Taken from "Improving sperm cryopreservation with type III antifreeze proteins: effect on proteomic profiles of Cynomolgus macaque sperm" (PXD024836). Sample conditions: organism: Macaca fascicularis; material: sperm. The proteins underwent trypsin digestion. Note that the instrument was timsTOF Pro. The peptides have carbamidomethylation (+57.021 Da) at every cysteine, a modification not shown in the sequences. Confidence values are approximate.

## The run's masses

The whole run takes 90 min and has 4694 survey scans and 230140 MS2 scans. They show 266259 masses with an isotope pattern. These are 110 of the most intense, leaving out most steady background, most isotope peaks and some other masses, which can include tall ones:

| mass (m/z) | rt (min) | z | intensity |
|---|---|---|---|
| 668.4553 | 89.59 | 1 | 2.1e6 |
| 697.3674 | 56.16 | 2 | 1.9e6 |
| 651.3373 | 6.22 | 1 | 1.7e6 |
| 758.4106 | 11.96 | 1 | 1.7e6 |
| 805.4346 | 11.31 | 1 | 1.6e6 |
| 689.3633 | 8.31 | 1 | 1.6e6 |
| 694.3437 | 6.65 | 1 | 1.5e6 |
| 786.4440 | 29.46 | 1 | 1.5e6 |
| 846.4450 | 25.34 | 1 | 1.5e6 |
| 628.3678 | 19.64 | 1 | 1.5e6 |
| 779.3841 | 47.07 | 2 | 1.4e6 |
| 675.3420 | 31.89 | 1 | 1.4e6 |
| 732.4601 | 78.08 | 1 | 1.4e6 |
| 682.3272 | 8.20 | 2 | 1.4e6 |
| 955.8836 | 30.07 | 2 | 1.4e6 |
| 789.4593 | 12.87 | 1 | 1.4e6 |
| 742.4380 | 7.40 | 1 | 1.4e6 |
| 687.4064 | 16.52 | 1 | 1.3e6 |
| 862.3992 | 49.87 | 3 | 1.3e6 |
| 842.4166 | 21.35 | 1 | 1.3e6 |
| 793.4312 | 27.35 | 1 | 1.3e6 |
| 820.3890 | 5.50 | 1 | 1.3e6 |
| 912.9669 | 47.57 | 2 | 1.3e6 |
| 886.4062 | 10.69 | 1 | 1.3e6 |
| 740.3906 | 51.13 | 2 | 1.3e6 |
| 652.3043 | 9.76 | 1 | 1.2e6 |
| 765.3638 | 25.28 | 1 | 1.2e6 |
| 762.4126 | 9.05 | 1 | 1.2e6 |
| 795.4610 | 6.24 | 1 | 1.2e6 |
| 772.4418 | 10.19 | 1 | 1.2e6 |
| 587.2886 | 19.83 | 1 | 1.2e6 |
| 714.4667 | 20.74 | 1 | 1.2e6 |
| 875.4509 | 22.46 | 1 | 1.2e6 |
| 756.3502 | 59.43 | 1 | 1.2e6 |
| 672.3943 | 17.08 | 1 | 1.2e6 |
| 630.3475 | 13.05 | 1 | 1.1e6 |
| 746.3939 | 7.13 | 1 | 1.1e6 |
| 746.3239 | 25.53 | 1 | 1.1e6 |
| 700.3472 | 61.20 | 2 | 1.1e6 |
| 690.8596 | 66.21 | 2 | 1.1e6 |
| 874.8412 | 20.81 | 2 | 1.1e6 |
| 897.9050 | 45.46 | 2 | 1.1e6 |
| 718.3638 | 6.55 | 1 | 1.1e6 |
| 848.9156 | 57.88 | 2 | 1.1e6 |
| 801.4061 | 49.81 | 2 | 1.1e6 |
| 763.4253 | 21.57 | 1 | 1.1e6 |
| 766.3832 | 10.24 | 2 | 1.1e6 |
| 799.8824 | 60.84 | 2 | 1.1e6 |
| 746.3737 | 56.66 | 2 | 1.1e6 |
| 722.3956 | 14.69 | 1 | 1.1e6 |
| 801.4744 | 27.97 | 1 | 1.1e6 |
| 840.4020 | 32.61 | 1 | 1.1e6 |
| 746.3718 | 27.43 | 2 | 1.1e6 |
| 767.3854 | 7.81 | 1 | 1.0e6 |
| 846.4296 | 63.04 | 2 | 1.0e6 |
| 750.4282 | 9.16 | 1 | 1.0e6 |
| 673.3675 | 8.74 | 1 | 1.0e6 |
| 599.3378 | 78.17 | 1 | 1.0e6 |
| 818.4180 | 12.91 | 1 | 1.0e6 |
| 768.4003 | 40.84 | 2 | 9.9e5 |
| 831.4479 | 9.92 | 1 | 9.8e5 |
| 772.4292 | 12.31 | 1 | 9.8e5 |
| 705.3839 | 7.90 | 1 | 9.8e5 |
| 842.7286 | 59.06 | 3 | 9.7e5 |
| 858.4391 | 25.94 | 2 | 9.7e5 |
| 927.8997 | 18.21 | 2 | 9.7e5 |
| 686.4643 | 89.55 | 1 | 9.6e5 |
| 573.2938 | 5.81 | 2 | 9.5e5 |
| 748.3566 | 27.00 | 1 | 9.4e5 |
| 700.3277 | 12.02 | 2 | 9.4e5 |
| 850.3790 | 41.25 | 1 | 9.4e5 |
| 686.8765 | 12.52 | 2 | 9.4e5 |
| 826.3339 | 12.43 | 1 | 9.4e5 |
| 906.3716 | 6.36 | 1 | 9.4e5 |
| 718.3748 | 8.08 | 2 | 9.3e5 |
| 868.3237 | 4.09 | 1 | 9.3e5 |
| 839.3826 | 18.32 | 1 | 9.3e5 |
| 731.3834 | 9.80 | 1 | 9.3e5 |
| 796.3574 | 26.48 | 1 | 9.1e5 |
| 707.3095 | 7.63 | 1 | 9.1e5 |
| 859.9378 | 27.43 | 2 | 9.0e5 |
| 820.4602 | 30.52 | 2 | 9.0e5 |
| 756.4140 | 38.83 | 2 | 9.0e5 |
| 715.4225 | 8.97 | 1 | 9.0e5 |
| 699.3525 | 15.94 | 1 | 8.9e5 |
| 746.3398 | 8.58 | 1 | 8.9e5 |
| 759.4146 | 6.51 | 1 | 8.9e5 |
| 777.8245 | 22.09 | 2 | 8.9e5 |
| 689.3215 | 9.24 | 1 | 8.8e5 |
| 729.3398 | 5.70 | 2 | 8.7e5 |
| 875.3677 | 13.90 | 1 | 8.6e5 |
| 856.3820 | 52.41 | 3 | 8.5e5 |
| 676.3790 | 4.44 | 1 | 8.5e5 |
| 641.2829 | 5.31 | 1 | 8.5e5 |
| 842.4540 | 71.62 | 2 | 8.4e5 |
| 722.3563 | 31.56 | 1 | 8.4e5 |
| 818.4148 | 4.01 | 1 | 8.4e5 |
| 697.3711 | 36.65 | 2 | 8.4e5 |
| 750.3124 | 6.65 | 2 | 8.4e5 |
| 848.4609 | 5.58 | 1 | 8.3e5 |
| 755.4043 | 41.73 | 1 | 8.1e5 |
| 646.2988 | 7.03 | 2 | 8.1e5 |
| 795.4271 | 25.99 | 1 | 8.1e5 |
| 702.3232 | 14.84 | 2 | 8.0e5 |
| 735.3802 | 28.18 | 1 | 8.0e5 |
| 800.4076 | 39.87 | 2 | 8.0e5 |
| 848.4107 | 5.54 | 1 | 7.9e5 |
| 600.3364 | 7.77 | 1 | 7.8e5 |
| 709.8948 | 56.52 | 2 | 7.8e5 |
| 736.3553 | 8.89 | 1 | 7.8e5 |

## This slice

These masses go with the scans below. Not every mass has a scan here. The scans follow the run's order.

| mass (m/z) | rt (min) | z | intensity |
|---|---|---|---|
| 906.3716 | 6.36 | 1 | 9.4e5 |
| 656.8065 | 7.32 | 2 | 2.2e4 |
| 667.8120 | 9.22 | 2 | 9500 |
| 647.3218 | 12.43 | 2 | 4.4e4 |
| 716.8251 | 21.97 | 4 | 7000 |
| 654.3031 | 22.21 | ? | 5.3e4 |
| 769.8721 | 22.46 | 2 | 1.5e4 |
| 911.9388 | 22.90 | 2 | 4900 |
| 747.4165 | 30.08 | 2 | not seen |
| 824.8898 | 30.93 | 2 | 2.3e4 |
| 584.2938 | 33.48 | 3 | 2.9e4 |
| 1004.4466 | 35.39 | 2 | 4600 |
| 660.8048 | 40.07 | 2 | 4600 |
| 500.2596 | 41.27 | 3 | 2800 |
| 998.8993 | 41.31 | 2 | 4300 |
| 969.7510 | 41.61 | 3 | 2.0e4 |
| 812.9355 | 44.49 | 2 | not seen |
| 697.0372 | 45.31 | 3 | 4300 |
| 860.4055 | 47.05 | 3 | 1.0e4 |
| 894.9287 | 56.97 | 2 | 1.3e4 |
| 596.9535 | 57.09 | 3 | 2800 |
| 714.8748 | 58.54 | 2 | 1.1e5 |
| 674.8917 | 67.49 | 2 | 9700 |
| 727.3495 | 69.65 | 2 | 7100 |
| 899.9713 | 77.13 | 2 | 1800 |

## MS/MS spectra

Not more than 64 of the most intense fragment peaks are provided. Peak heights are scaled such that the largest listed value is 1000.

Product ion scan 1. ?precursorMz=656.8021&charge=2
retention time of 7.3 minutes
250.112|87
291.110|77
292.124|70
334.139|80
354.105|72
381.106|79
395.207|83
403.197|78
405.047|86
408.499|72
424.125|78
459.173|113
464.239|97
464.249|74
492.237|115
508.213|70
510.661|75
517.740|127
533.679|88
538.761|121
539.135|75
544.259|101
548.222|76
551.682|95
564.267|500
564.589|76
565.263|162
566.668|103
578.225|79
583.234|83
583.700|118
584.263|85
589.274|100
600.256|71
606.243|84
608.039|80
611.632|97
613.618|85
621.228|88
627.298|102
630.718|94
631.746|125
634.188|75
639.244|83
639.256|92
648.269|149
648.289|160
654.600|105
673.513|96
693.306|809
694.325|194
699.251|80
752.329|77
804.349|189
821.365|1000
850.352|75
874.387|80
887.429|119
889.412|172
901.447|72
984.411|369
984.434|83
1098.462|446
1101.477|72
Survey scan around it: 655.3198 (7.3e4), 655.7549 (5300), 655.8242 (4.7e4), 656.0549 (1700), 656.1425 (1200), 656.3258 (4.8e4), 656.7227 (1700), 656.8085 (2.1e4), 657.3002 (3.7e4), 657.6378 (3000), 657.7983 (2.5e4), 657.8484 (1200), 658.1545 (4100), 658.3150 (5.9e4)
Plausible peptides:
  LTNYQESNTSR, secure
Annotated peaks: 492.237 b4; 564.267 y5; 600.256 y10 2+; 648.289 p-NH3 2+; 693.306 y6; 804.349 y7-NH3; 821.365 y7; 984.434 y8; 1098.462 y9

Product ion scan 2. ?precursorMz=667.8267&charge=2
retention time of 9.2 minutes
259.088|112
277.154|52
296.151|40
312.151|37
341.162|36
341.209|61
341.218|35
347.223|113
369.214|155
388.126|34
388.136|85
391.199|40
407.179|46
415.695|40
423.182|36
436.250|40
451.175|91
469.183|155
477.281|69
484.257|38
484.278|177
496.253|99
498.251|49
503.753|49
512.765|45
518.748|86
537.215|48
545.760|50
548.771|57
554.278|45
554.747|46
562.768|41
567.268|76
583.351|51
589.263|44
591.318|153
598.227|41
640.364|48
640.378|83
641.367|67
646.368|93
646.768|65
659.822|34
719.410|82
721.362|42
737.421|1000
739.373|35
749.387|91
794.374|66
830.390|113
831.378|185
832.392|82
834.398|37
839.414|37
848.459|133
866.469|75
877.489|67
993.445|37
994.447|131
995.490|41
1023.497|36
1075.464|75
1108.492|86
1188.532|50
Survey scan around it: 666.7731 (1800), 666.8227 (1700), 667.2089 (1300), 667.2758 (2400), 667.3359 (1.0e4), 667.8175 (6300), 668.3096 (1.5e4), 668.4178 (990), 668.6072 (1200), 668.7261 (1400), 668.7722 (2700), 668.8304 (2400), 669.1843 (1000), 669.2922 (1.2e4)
Plausible peptides:
  E(-18.01)VEEEPGVHSLK, favoured
  EVE(-18.01)EEPGVHSLK, outside chance
Annotated peaks (top candidate): 312.151 a3; 347.223 y3; 369.214 y7 2+; 451.175 b4-H2O; 469.183 b4; 484.278 y4; 498.251 y9 2+; 554.278 y10-NH3 2+; 562.768 y10 2+; 583.351 y5; 591.318 internal PGVHSL; 598.227 b5; 640.378 y6; 719.410 y7-H2O; 737.421 y7; 848.459 y8-H2O; 866.469 y8; 995.490 y9; 1075.464 b10; 1188.532 b11

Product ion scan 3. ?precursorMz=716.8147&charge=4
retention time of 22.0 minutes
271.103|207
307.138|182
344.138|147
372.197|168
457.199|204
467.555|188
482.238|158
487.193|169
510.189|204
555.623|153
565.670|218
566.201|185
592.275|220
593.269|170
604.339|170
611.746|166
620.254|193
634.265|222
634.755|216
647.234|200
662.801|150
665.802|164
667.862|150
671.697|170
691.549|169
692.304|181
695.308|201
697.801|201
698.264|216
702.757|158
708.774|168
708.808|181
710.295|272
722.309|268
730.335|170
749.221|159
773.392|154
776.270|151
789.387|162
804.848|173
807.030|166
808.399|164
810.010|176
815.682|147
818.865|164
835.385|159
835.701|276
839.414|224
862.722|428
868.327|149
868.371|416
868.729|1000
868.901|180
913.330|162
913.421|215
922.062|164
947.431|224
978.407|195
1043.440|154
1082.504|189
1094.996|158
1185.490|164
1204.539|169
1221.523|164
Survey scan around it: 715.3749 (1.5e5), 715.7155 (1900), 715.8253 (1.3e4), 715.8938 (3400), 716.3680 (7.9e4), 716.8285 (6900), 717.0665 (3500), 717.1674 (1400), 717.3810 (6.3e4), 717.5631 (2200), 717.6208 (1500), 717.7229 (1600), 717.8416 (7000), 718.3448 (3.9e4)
Plausible peptides:
  TCVADESHAGCEKSLHTLFGDELCK, probable
Annotated peaks: 307.138 y2; 482.238 y8-H2O 2+; 691.549 y24 4+; 730.335 y19 3+; 815.682 b22 3+; 835.385 y22 3+; 868.371 y7; 947.431 y16 2+; 1082.504 y9; 1094.996 y19 2+

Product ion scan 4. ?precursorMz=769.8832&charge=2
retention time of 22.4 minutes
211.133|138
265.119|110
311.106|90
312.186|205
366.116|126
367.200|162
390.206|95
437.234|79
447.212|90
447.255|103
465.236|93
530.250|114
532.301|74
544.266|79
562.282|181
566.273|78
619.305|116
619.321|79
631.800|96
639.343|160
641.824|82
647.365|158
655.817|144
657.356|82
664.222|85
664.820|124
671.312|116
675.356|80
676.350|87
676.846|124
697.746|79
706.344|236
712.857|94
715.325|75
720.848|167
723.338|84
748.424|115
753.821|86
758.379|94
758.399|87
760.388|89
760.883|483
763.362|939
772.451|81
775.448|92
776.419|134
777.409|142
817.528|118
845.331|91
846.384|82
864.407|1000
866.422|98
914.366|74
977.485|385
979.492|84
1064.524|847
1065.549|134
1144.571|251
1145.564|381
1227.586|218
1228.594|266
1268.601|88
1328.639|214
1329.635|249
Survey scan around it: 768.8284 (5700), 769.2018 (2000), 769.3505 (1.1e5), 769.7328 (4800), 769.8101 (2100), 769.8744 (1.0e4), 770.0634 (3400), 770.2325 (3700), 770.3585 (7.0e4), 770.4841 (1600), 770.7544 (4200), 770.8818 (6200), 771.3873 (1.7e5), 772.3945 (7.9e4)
Plausible peptides:
  PLTYSLTGSTQQSR, secure
Annotated peaks: 312.186 b3; 390.206 y3; 544.266 b5-H2O; 562.282 b5; 619.305 y5; 655.817 y12-H2O 2+; 657.356 b6-H2O; 664.820 y12 2+; 675.356 b6; 706.344 y6; 712.857 y13-NH3 2+; 758.399 b7-H2O; 760.883 p-H2O 2+; 763.362 y7; 776.419 b7; 864.407 y8; 977.485 y9; 1064.524 y10; 1227.586 y11; 1228.594 y11 13C; 1328.639 y12; 1329.635 y12 13C

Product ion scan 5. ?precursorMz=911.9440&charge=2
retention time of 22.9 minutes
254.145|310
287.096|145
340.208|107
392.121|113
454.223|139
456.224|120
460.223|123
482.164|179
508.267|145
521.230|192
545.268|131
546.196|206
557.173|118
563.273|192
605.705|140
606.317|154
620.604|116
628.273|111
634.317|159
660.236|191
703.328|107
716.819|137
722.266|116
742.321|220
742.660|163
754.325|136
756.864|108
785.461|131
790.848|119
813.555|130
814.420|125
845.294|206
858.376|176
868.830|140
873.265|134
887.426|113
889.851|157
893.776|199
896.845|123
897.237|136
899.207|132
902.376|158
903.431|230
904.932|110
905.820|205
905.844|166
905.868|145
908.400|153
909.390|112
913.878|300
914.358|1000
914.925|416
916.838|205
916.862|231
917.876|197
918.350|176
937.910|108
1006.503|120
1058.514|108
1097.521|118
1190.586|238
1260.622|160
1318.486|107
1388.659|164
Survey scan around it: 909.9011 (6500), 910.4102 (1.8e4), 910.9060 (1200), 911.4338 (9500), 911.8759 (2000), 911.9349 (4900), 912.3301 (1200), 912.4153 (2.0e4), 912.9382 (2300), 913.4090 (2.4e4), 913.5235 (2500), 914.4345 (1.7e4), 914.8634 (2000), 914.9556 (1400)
Plausible peptides:
  LSAYQAPSPPAHSGFHR, uncertain
Annotated peaks: 545.268 b5-H2O; 563.273 b5; 634.317 b6; 903.431 p-NH3 2+; 1260.622 y12; 1388.659 y13

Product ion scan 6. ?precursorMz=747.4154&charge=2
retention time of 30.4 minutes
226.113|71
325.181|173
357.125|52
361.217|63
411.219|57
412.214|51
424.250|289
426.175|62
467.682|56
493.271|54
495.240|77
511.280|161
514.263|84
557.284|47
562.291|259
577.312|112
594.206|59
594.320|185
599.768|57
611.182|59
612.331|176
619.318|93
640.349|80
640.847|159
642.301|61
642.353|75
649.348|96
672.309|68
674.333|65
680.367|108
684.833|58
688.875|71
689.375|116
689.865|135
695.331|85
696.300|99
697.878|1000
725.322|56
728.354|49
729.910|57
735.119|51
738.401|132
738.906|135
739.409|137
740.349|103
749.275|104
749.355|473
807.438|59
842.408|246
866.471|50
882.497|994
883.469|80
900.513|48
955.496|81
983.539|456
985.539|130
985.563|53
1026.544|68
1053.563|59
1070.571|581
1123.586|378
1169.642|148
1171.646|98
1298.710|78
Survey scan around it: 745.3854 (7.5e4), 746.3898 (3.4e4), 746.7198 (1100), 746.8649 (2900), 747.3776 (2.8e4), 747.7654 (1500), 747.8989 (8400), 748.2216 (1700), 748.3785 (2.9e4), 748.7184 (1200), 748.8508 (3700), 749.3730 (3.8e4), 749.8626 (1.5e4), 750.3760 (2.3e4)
Plausible peptides:
  VPQVSTPT(-18.01)LVEVSR, uncertain
  VPQVSTPTLVE(-18.01)VSR, outside chance
Annotated peaks (top candidate): 325.181 b3; 361.217 y3; 412.214 internal PQVS; 424.250 b4; 493.271 b5-H2O; 511.280 b5; 594.320 b6-H2O; 612.331 b6; 640.349 y12-H2O 2+; 640.847 y12-NH3 2+; 649.348 y12 2+; 688.875 y13-H2O 2+; 689.375 y13-NH3 2+; 697.878 y13 2+; 738.401 p-H2O 2+; 738.906 p-NH3 2+; 739.409 p-NH3 2+ 13C; 882.497 y8; 983.539 y9; 1053.563 y10-NH3; 1070.571 y10; 1169.642 y11

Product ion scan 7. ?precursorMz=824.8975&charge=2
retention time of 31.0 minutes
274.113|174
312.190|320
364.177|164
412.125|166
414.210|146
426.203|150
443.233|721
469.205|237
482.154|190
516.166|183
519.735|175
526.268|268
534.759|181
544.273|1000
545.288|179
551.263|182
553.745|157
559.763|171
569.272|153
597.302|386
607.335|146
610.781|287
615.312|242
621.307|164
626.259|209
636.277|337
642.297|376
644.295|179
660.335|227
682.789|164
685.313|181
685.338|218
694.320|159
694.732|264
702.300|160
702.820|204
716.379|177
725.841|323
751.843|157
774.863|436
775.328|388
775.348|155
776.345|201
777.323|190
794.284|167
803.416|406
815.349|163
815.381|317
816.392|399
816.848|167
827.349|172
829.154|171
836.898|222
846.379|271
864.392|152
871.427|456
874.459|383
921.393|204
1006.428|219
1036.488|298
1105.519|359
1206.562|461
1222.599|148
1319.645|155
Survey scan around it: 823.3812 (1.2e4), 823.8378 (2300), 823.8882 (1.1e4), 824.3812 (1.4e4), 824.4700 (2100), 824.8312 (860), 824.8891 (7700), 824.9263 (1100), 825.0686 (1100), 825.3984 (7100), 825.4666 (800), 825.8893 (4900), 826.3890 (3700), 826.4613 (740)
Plausible peptides:
  TPLMTACASGNIDAVK, probable
Annotated peaks: 312.190 b3; 443.233 b4; 526.268 b5-H2O; 544.273 b5; 597.302 b6-H2O; 615.312 b6; 716.379 y7; 725.841 y14 2+; 775.348 b7; 803.416 y8; 816.392 p-NH3 2+; 846.379 b8; 874.459 y9; 1105.519 y11; 1206.562 y12

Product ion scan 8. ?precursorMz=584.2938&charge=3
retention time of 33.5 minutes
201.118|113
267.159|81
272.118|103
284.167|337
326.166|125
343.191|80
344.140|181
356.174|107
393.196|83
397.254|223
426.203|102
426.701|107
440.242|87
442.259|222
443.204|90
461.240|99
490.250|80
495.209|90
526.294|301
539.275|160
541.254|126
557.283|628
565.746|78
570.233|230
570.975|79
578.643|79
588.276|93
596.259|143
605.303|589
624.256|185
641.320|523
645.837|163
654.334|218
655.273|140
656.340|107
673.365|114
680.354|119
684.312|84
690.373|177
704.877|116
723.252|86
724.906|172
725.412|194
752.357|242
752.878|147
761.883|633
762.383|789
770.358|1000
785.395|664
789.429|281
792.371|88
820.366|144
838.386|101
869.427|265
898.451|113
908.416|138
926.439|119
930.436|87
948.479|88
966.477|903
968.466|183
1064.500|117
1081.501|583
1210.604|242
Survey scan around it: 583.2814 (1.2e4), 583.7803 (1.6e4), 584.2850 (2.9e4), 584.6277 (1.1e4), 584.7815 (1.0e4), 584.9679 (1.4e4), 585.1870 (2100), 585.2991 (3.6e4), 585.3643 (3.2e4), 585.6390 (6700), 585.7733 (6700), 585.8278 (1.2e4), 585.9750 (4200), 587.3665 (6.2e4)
Plausible peptides:
  DIDVVKDPVEDELHK, secure
Annotated peaks: 201.118 a2; 284.167 y2; 326.166 internal PVE; 343.191 internal VKD; 344.140 b3; 393.196 b7 2+; 397.254 y3; 426.701 y7-NH3 2+; 442.259 internal DVVK; 443.204 b4; 526.294 y4; 541.254 y9 2+; 570.233 internal PVEDE; 605.303 y10 2+; 641.320 y5; 645.837 y11-H2O 2+; 752.357 y6-H2O; 752.878 y13-H2O 2+; 761.883 y13 2+; 762.383 y13 2+ 13C; 770.358 y6; 785.395 b7; 869.427 y7; 948.479 y8-H2O; 966.477 y8; 1081.501 y9

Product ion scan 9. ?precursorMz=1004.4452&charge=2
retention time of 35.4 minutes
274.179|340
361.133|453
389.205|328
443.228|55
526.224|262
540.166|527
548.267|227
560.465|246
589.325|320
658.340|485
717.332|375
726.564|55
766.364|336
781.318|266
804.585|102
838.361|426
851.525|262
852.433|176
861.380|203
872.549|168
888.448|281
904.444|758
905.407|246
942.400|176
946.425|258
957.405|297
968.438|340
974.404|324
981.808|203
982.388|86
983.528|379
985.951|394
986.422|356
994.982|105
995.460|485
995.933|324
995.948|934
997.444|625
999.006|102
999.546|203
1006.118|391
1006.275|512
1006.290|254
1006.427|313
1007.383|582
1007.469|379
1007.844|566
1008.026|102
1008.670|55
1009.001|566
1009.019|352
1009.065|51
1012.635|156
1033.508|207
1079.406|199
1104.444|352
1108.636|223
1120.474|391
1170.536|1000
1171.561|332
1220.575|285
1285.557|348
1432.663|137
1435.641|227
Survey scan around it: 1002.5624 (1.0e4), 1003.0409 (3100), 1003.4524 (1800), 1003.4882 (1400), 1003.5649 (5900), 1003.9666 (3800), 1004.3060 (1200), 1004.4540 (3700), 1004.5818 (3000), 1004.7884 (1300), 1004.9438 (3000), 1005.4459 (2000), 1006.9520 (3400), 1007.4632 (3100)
Plausible peptides:
  EAFEVFDHESNNTVDVR, probable
Annotated peaks: 589.325 y5; 766.364 y13 2+; 838.361 b7; 904.444 y8; 957.405 b8-H2O; 995.460 p-H2O 2+; 995.948 p-NH3 2+; 1033.508 y9; 1104.444 b9; 1170.536 y10; 1285.557 y11; 1432.663 y12

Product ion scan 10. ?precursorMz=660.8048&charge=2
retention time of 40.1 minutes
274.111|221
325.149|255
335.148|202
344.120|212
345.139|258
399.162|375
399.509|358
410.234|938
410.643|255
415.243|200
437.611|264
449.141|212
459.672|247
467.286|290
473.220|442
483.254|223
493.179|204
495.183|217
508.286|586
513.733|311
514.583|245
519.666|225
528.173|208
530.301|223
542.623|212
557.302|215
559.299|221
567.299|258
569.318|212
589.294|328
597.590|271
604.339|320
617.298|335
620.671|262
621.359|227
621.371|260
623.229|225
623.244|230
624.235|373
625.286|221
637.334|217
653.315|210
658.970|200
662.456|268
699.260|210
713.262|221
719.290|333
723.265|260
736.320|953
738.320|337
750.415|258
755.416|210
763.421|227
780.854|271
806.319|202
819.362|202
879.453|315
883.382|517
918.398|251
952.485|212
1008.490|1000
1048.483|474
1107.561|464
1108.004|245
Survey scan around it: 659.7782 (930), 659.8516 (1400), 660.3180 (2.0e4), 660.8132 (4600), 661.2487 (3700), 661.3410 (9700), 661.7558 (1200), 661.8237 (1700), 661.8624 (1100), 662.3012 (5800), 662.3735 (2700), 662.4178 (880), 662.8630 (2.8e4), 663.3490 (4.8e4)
Plausible peptides: no reliable match

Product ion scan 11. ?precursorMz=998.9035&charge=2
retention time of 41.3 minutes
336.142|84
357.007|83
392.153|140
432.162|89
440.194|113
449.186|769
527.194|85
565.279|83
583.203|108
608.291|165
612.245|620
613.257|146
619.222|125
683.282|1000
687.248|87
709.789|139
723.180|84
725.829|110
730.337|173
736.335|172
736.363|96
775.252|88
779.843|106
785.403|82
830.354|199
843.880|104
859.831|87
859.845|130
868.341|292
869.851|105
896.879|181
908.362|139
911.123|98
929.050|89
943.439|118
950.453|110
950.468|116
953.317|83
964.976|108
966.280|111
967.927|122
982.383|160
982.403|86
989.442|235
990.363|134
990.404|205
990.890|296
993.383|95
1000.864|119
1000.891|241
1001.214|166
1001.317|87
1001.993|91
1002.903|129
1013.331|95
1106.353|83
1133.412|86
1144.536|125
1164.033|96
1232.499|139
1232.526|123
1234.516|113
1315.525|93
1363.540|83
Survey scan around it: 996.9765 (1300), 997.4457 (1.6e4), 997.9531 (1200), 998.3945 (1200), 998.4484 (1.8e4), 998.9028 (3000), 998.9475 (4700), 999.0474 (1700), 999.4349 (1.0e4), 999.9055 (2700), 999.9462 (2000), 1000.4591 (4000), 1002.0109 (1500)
Plausible peptides:
  FNSETGECELFAYGGCR, secure
Annotated peaks: 432.162 y4-NH3; 449.186 y4; 612.245 y5; 619.222 b6-NH3; 683.282 y6; 709.789 y12 2+; 830.354 y7; 859.845 y15-NH3 2+; 868.341 y15 2+; 943.439 y8; 990.404 p-NH3 2+; 1232.526 y10

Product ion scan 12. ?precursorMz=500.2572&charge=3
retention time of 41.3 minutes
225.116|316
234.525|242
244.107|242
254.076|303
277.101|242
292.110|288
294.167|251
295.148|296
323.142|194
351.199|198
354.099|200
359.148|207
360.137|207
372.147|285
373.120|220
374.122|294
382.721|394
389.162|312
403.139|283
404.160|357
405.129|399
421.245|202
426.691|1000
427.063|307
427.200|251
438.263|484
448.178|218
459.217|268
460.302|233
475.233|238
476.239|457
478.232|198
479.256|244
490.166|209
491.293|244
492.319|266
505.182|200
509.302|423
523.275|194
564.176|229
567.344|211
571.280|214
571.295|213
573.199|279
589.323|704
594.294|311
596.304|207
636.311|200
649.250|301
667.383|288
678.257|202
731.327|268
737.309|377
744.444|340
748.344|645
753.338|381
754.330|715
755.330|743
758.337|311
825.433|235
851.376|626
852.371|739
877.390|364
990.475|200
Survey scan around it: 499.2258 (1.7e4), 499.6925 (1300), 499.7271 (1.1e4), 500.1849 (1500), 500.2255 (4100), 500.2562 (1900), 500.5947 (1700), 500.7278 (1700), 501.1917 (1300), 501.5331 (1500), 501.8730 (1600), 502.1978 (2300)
Plausible peptides:
  PLQVALECLYHR, favoured
Annotated peaks: 295.148 y2-NH3; 421.245 b4-NH3; 438.263 b4; 475.233 y3; 491.293 b5-H2O; 509.302 b5; 571.295 y4-NH3; 636.311 y10-NH3 2+; 731.327 y5-NH3; 748.344 y5; 877.390 y6; 990.475 y7

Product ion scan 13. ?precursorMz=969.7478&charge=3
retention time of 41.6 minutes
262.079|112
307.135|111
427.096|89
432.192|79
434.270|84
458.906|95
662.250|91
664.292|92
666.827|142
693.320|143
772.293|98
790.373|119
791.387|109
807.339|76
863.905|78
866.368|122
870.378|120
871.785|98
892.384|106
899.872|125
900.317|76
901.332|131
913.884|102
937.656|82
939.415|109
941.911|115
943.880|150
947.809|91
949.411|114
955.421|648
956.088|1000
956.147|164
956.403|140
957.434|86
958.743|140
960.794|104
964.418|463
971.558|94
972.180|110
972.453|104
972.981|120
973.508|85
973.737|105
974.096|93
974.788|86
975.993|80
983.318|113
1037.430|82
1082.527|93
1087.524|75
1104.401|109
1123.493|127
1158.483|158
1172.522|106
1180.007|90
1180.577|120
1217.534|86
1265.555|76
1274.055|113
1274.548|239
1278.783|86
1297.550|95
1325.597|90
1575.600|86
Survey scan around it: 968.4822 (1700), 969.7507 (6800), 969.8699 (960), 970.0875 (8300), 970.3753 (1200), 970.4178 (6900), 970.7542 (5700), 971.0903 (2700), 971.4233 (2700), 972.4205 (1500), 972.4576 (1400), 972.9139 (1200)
Plausible peptides:
  TCVADESHAGCEK(+43.01)SLHTLFGDELCK, outside chance
Annotated peaks: 262.079 b2; 307.135 y2; 432.192 b4; 664.292 y5; 666.827 y11 2+; 1082.527 y9; 1172.522 y20-NH3 2+; 1180.007 b21 2+; 1265.555 y22-NH3 2+; 1274.055 y22 2+; 1274.548 y22 2+ 13C; 1575.600 b14

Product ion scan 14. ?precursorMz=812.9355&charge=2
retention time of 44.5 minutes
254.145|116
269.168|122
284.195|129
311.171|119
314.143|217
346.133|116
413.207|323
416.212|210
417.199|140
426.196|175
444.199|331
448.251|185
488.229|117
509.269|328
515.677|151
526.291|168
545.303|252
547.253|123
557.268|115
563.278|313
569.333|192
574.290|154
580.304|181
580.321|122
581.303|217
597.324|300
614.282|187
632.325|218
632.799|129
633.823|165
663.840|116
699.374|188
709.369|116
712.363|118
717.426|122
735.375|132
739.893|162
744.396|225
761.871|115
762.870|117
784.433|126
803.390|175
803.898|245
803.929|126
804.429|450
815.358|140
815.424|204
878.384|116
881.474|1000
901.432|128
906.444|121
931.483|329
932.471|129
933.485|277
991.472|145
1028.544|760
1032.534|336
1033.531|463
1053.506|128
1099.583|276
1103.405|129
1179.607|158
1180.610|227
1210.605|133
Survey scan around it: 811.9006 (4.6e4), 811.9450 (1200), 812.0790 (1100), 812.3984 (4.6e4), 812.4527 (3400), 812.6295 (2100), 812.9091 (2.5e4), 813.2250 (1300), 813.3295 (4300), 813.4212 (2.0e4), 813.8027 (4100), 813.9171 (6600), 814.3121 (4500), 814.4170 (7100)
Plausible peptides:
  LAVNQAFPVSNTHVK, probable
Annotated peaks: 284.195 b3; 314.143 internal NQA; 509.269 b5-NH3; 526.291 b5; 569.333 a6; 580.304 b6-NH3; 580.321 y5-H2O; 581.303 y5-NH3; 597.324 b6; 712.363 y13-NH3 2+; 739.893 b14 2+; 744.396 b7; 784.433 y7; 803.929 p-H2O 2+; 804.429 p-NH3 2+; 881.474 y8; 1028.544 y9; 1099.583 y10; 1210.605 y11-NH3

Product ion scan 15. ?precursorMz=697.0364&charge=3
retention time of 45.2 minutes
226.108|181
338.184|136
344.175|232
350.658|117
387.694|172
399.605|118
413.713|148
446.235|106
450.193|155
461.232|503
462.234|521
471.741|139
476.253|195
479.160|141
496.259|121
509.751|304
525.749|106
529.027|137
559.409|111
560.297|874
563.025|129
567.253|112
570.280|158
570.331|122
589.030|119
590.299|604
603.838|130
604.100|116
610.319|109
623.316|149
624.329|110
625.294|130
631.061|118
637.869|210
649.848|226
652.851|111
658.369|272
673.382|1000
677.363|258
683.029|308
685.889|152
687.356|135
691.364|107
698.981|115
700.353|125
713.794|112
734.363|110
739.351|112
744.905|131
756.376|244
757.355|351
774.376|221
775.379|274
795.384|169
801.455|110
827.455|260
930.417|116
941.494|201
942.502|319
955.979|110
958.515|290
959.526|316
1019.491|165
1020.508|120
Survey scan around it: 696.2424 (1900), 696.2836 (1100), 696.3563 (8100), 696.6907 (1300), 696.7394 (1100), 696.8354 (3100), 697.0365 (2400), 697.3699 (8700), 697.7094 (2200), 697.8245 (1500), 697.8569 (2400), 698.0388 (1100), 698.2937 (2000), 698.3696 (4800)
Plausible peptides:
  NPLHQPSPFLNK(+43.01)LVAENK, probable
Annotated peaks: 344.175 b6 2+; 387.694 b7 2+; 461.232 y4; 462.234 b4; 509.751 b9 2+; 560.297 y5; 590.299 b5; 623.316 b11 2+; 649.848 y11-NH3 2+; 658.369 y11 2+; 673.382 y6; 687.356 b6; 691.364 p-NH3 3+; 700.353 b12-NH3 2+; 756.376 b7-H2O; 757.355 b7-NH3; 774.376 b7; 827.455 y7-NH3; 941.494 y8-NH3; 958.515 y8; 959.526 y8 13C

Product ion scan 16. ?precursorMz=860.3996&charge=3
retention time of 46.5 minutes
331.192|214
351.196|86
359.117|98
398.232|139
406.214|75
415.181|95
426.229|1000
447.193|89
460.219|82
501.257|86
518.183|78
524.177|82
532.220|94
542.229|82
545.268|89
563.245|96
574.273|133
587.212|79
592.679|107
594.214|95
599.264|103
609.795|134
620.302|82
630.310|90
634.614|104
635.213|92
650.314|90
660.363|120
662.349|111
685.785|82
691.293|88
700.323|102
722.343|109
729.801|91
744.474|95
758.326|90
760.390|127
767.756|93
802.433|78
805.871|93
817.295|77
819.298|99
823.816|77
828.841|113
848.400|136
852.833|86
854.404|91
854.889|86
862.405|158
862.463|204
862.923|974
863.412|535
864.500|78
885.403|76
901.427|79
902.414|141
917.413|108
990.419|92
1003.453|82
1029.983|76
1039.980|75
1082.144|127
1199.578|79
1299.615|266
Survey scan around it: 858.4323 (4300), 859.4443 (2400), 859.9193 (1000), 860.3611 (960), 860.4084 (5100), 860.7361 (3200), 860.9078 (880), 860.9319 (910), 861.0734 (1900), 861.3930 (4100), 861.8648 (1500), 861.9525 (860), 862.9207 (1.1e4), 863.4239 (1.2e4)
Plausible peptides:
  TVCVEK(+43.01)NETLGGTCLNVGCIPSK, outside chance
Annotated peaks: 331.192 y3; 460.219 b4; 574.273 y10 2+; 760.390 y7; 854.404 p-H2O 3+; 901.427 y17-H2O 2+; 1003.453 b8

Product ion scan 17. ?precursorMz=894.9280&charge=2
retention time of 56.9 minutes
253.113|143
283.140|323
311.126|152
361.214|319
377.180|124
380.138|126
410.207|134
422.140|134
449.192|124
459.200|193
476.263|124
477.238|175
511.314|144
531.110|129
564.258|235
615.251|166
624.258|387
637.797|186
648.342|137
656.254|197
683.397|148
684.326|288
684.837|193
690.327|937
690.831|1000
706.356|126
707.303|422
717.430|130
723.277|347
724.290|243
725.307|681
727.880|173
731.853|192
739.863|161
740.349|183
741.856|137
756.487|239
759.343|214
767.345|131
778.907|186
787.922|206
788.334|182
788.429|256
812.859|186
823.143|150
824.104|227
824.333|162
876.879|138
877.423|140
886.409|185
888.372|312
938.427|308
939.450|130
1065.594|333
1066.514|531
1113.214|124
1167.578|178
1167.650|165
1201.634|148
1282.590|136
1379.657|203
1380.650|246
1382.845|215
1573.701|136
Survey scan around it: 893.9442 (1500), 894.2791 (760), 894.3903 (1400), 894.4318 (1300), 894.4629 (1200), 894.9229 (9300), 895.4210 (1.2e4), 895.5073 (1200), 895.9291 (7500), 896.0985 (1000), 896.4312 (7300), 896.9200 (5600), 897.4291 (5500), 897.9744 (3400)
Plausible peptides:
  FYVPDTKPSMFDVSR, probable
Annotated peaks: 283.140 a2; 361.214 y3; 410.207 b3; 690.327 y12 2+; 690.831 y12 2+ 13C; 739.863 y13 2+; 886.409 p-NH3 2+; 938.427 y8; 1066.514 y9; 1167.578 y10; 1282.590 y11; 1379.657 y12; 1380.650 y12 13C

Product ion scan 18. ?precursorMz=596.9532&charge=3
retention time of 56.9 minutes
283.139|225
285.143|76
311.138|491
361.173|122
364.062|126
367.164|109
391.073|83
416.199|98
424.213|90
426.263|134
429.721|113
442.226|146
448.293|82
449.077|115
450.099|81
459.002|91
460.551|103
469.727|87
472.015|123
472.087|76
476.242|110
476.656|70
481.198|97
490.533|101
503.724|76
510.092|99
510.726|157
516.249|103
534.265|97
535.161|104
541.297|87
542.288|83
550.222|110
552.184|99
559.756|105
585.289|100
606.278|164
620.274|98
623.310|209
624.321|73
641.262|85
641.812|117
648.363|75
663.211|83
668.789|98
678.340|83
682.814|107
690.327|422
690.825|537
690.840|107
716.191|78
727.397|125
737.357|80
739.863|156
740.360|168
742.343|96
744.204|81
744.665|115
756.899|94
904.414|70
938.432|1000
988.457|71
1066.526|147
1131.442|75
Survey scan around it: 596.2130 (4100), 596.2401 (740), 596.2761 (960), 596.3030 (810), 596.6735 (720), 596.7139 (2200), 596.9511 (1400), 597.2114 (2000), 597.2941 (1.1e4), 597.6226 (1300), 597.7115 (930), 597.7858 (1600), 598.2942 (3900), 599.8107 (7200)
The same neutral mass as scan 17, in a different charge state and at about the same time. The peaks in common include that scan's y8, y9, y12 2+ and y13 2+.
Plausible peptides:
  FYVPDTKPSMFDVSR, secure
Annotated peaks: 283.139 a2; 311.138 b2; 442.226 internal PDTK; 476.242 y4; 606.278 y5-NH3; 623.310 y5; 690.327 y12 2+; 690.825 y12 2+ 13C; 739.863 y13 2+; 740.360 y13 2+ 13C; 938.432 y8; 1066.526 y9

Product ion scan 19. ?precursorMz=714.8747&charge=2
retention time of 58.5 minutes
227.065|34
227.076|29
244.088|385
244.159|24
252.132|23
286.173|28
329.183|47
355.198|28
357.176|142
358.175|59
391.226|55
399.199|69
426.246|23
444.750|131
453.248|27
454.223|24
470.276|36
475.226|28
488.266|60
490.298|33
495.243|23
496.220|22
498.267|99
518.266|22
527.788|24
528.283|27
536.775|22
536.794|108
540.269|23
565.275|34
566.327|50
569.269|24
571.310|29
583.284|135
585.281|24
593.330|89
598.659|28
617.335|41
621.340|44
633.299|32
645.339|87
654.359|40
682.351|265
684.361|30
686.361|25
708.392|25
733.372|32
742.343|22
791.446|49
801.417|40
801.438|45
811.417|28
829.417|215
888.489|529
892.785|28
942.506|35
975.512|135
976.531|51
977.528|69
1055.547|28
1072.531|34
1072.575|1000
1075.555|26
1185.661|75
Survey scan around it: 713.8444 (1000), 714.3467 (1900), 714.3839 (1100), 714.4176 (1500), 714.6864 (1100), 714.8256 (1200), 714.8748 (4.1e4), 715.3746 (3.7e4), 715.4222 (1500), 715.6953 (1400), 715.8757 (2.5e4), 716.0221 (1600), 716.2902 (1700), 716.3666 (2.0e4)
Plausible peptides:
  DQIPSPGLMVFPK, probable
Annotated peaks: 227.065 b2-NH3; 244.088 b2; 244.159 y2; 329.183 a3; 357.176 b3; 391.226 y3; 444.750 y8 2+; 454.223 b4; 488.266 y9 2+; 490.298 y4; 498.267 internal PGLMV; 527.788 y10-H2O 2+; 528.283 y10-NH3 2+; 536.794 y10 2+; 583.284 internal PSPGLM; 593.330 y11 2+; 621.340 y5; 645.339 internal PGLMVF; 791.446 y7; 888.489 y8; 975.512 y9; 1055.547 y10-NH3; 1072.575 y10; 1185.661 y11

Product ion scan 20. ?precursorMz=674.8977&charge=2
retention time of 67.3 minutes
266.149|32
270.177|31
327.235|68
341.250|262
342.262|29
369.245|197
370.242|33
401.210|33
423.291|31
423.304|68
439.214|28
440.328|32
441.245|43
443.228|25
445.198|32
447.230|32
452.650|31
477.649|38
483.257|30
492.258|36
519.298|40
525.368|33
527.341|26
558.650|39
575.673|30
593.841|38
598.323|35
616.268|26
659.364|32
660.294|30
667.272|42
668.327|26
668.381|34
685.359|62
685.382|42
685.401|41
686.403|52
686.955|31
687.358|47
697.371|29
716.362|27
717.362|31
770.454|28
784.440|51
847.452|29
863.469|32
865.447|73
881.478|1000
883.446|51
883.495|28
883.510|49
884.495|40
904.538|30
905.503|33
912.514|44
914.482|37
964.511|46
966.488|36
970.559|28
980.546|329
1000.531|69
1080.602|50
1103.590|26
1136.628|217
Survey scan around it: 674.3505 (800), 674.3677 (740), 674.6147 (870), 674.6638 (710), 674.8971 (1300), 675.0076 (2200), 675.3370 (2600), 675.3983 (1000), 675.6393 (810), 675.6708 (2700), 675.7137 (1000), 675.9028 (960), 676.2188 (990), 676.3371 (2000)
Plausible peptides:
  LVGVVPVSYFIR, secure
Annotated peaks: 270.177 b3; 341.250 a4; 369.245 b4; 441.245 y7 2+; 598.323 y4; 668.327 y5-NH3; 685.359 y5; 784.440 y6; 863.469 y7-H2O; 881.478 y7; 980.546 y8; 1136.628 y10

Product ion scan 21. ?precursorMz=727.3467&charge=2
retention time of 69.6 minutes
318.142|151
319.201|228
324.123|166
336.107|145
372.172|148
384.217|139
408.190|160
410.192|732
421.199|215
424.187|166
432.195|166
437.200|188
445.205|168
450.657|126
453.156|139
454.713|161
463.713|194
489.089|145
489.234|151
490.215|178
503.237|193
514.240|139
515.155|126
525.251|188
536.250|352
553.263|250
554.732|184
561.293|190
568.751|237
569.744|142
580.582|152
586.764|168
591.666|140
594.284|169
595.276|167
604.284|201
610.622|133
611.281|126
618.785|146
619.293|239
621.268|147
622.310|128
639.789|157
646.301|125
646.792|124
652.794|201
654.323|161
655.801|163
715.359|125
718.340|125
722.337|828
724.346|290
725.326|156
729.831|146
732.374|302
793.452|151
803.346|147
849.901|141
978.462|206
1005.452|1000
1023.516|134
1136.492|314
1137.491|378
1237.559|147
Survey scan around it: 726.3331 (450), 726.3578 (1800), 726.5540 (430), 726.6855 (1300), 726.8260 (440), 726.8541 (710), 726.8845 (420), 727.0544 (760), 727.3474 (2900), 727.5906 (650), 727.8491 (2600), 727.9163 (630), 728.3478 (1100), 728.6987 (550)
Plausible peptides:
  AAQHGAWPWMVSL, uncertain
Annotated peaks: 318.142 internal MVS; 408.190 b4; 410.192 b8 2+; 503.237 b9 2+; 514.240 internal PWMV; 536.250 b6; 568.751 b10 2+; 652.794 b12-H2O 2+; 718.340 p-H2O 2+; 722.337 b7; 732.374 y6; 1005.452 b9; 1136.492 b10; 1137.491 b10 13C

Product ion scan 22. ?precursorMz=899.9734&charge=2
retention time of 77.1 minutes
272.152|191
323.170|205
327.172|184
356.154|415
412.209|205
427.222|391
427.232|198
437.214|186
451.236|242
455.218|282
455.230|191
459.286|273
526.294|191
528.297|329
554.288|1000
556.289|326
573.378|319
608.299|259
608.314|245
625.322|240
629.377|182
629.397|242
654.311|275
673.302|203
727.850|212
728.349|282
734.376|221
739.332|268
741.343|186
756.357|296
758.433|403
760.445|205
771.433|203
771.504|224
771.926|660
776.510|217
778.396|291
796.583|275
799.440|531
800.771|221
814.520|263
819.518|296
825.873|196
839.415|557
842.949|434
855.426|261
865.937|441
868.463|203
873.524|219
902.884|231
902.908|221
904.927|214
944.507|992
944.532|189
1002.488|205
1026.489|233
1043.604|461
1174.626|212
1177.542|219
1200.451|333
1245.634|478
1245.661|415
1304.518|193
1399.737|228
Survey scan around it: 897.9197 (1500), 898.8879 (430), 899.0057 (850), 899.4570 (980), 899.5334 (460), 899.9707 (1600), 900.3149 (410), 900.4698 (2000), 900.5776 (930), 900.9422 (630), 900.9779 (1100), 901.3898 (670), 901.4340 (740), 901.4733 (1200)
Plausible peptides:
  NSGPVVAMVWEGLNVVK, secure
Annotated peaks: 356.154 b4; 437.214 b5-H2O; 455.230 b5; 459.286 y4; 526.294 a6; 554.288 b6; 608.299 b7-NH3; 625.322 b7; 629.397 y6; 739.332 b8-NH3; 756.357 b8; 758.433 y7; 799.440 y15 2+; 842.949 y16 2+; 855.426 b9; 944.532 y8; 1043.604 y9; 1174.626 y10; 1245.661 y11

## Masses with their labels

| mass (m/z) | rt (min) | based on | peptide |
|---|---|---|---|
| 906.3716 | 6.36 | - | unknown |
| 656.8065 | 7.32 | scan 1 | LTNYQESNTSR |
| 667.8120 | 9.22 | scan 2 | E(-18.01)VEEEPGVHSLK (site uncertain) |
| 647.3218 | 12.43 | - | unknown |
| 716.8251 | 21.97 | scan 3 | TCVADESHAGCEKSLHTLFGDELCK |
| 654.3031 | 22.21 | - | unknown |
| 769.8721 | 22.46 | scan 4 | PLTYSLTGSTQQSR |
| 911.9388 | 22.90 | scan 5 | LSAYQAPSPPAHSGFHR (uncertain) |
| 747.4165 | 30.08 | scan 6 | VPQVSTPT(-18.01)LVEVSR (uncertain) |
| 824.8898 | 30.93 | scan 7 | TPLMTACASGNIDAVK |
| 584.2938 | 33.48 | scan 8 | DIDVVKDPVEDELHK |
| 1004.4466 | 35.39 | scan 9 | EAFEVFDHESNNTVDVR |
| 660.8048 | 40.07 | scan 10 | unknown |
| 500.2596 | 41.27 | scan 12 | PLQVALECLYHR (uncertain) |
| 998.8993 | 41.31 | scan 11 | FNSETGECELFAYGGCR |
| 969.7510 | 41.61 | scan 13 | TCVADESHAGCEK(+43.01)SLHTLFGDELCK (only a guess) |
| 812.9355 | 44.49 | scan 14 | LAVNQAFPVSNTHVK |
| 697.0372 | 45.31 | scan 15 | NPLHQPSPFLNK(+43.01)LVAENK |
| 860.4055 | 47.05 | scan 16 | TVCVEK(+43.01)NETLGGTCLNVGCIPSK (only a guess) |
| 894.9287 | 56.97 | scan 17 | FYVPDTKPSMFDVSR |
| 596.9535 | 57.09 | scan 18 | FYVPDTKPSMFDVSR |
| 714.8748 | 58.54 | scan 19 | DQIPSPGLMVFPK |
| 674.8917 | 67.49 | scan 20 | LVGVVPVSYFIR |
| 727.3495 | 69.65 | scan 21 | AAQHGAWPWMVSL (uncertain) |
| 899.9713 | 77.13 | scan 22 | NSGPVVAMVWEGLNVVK |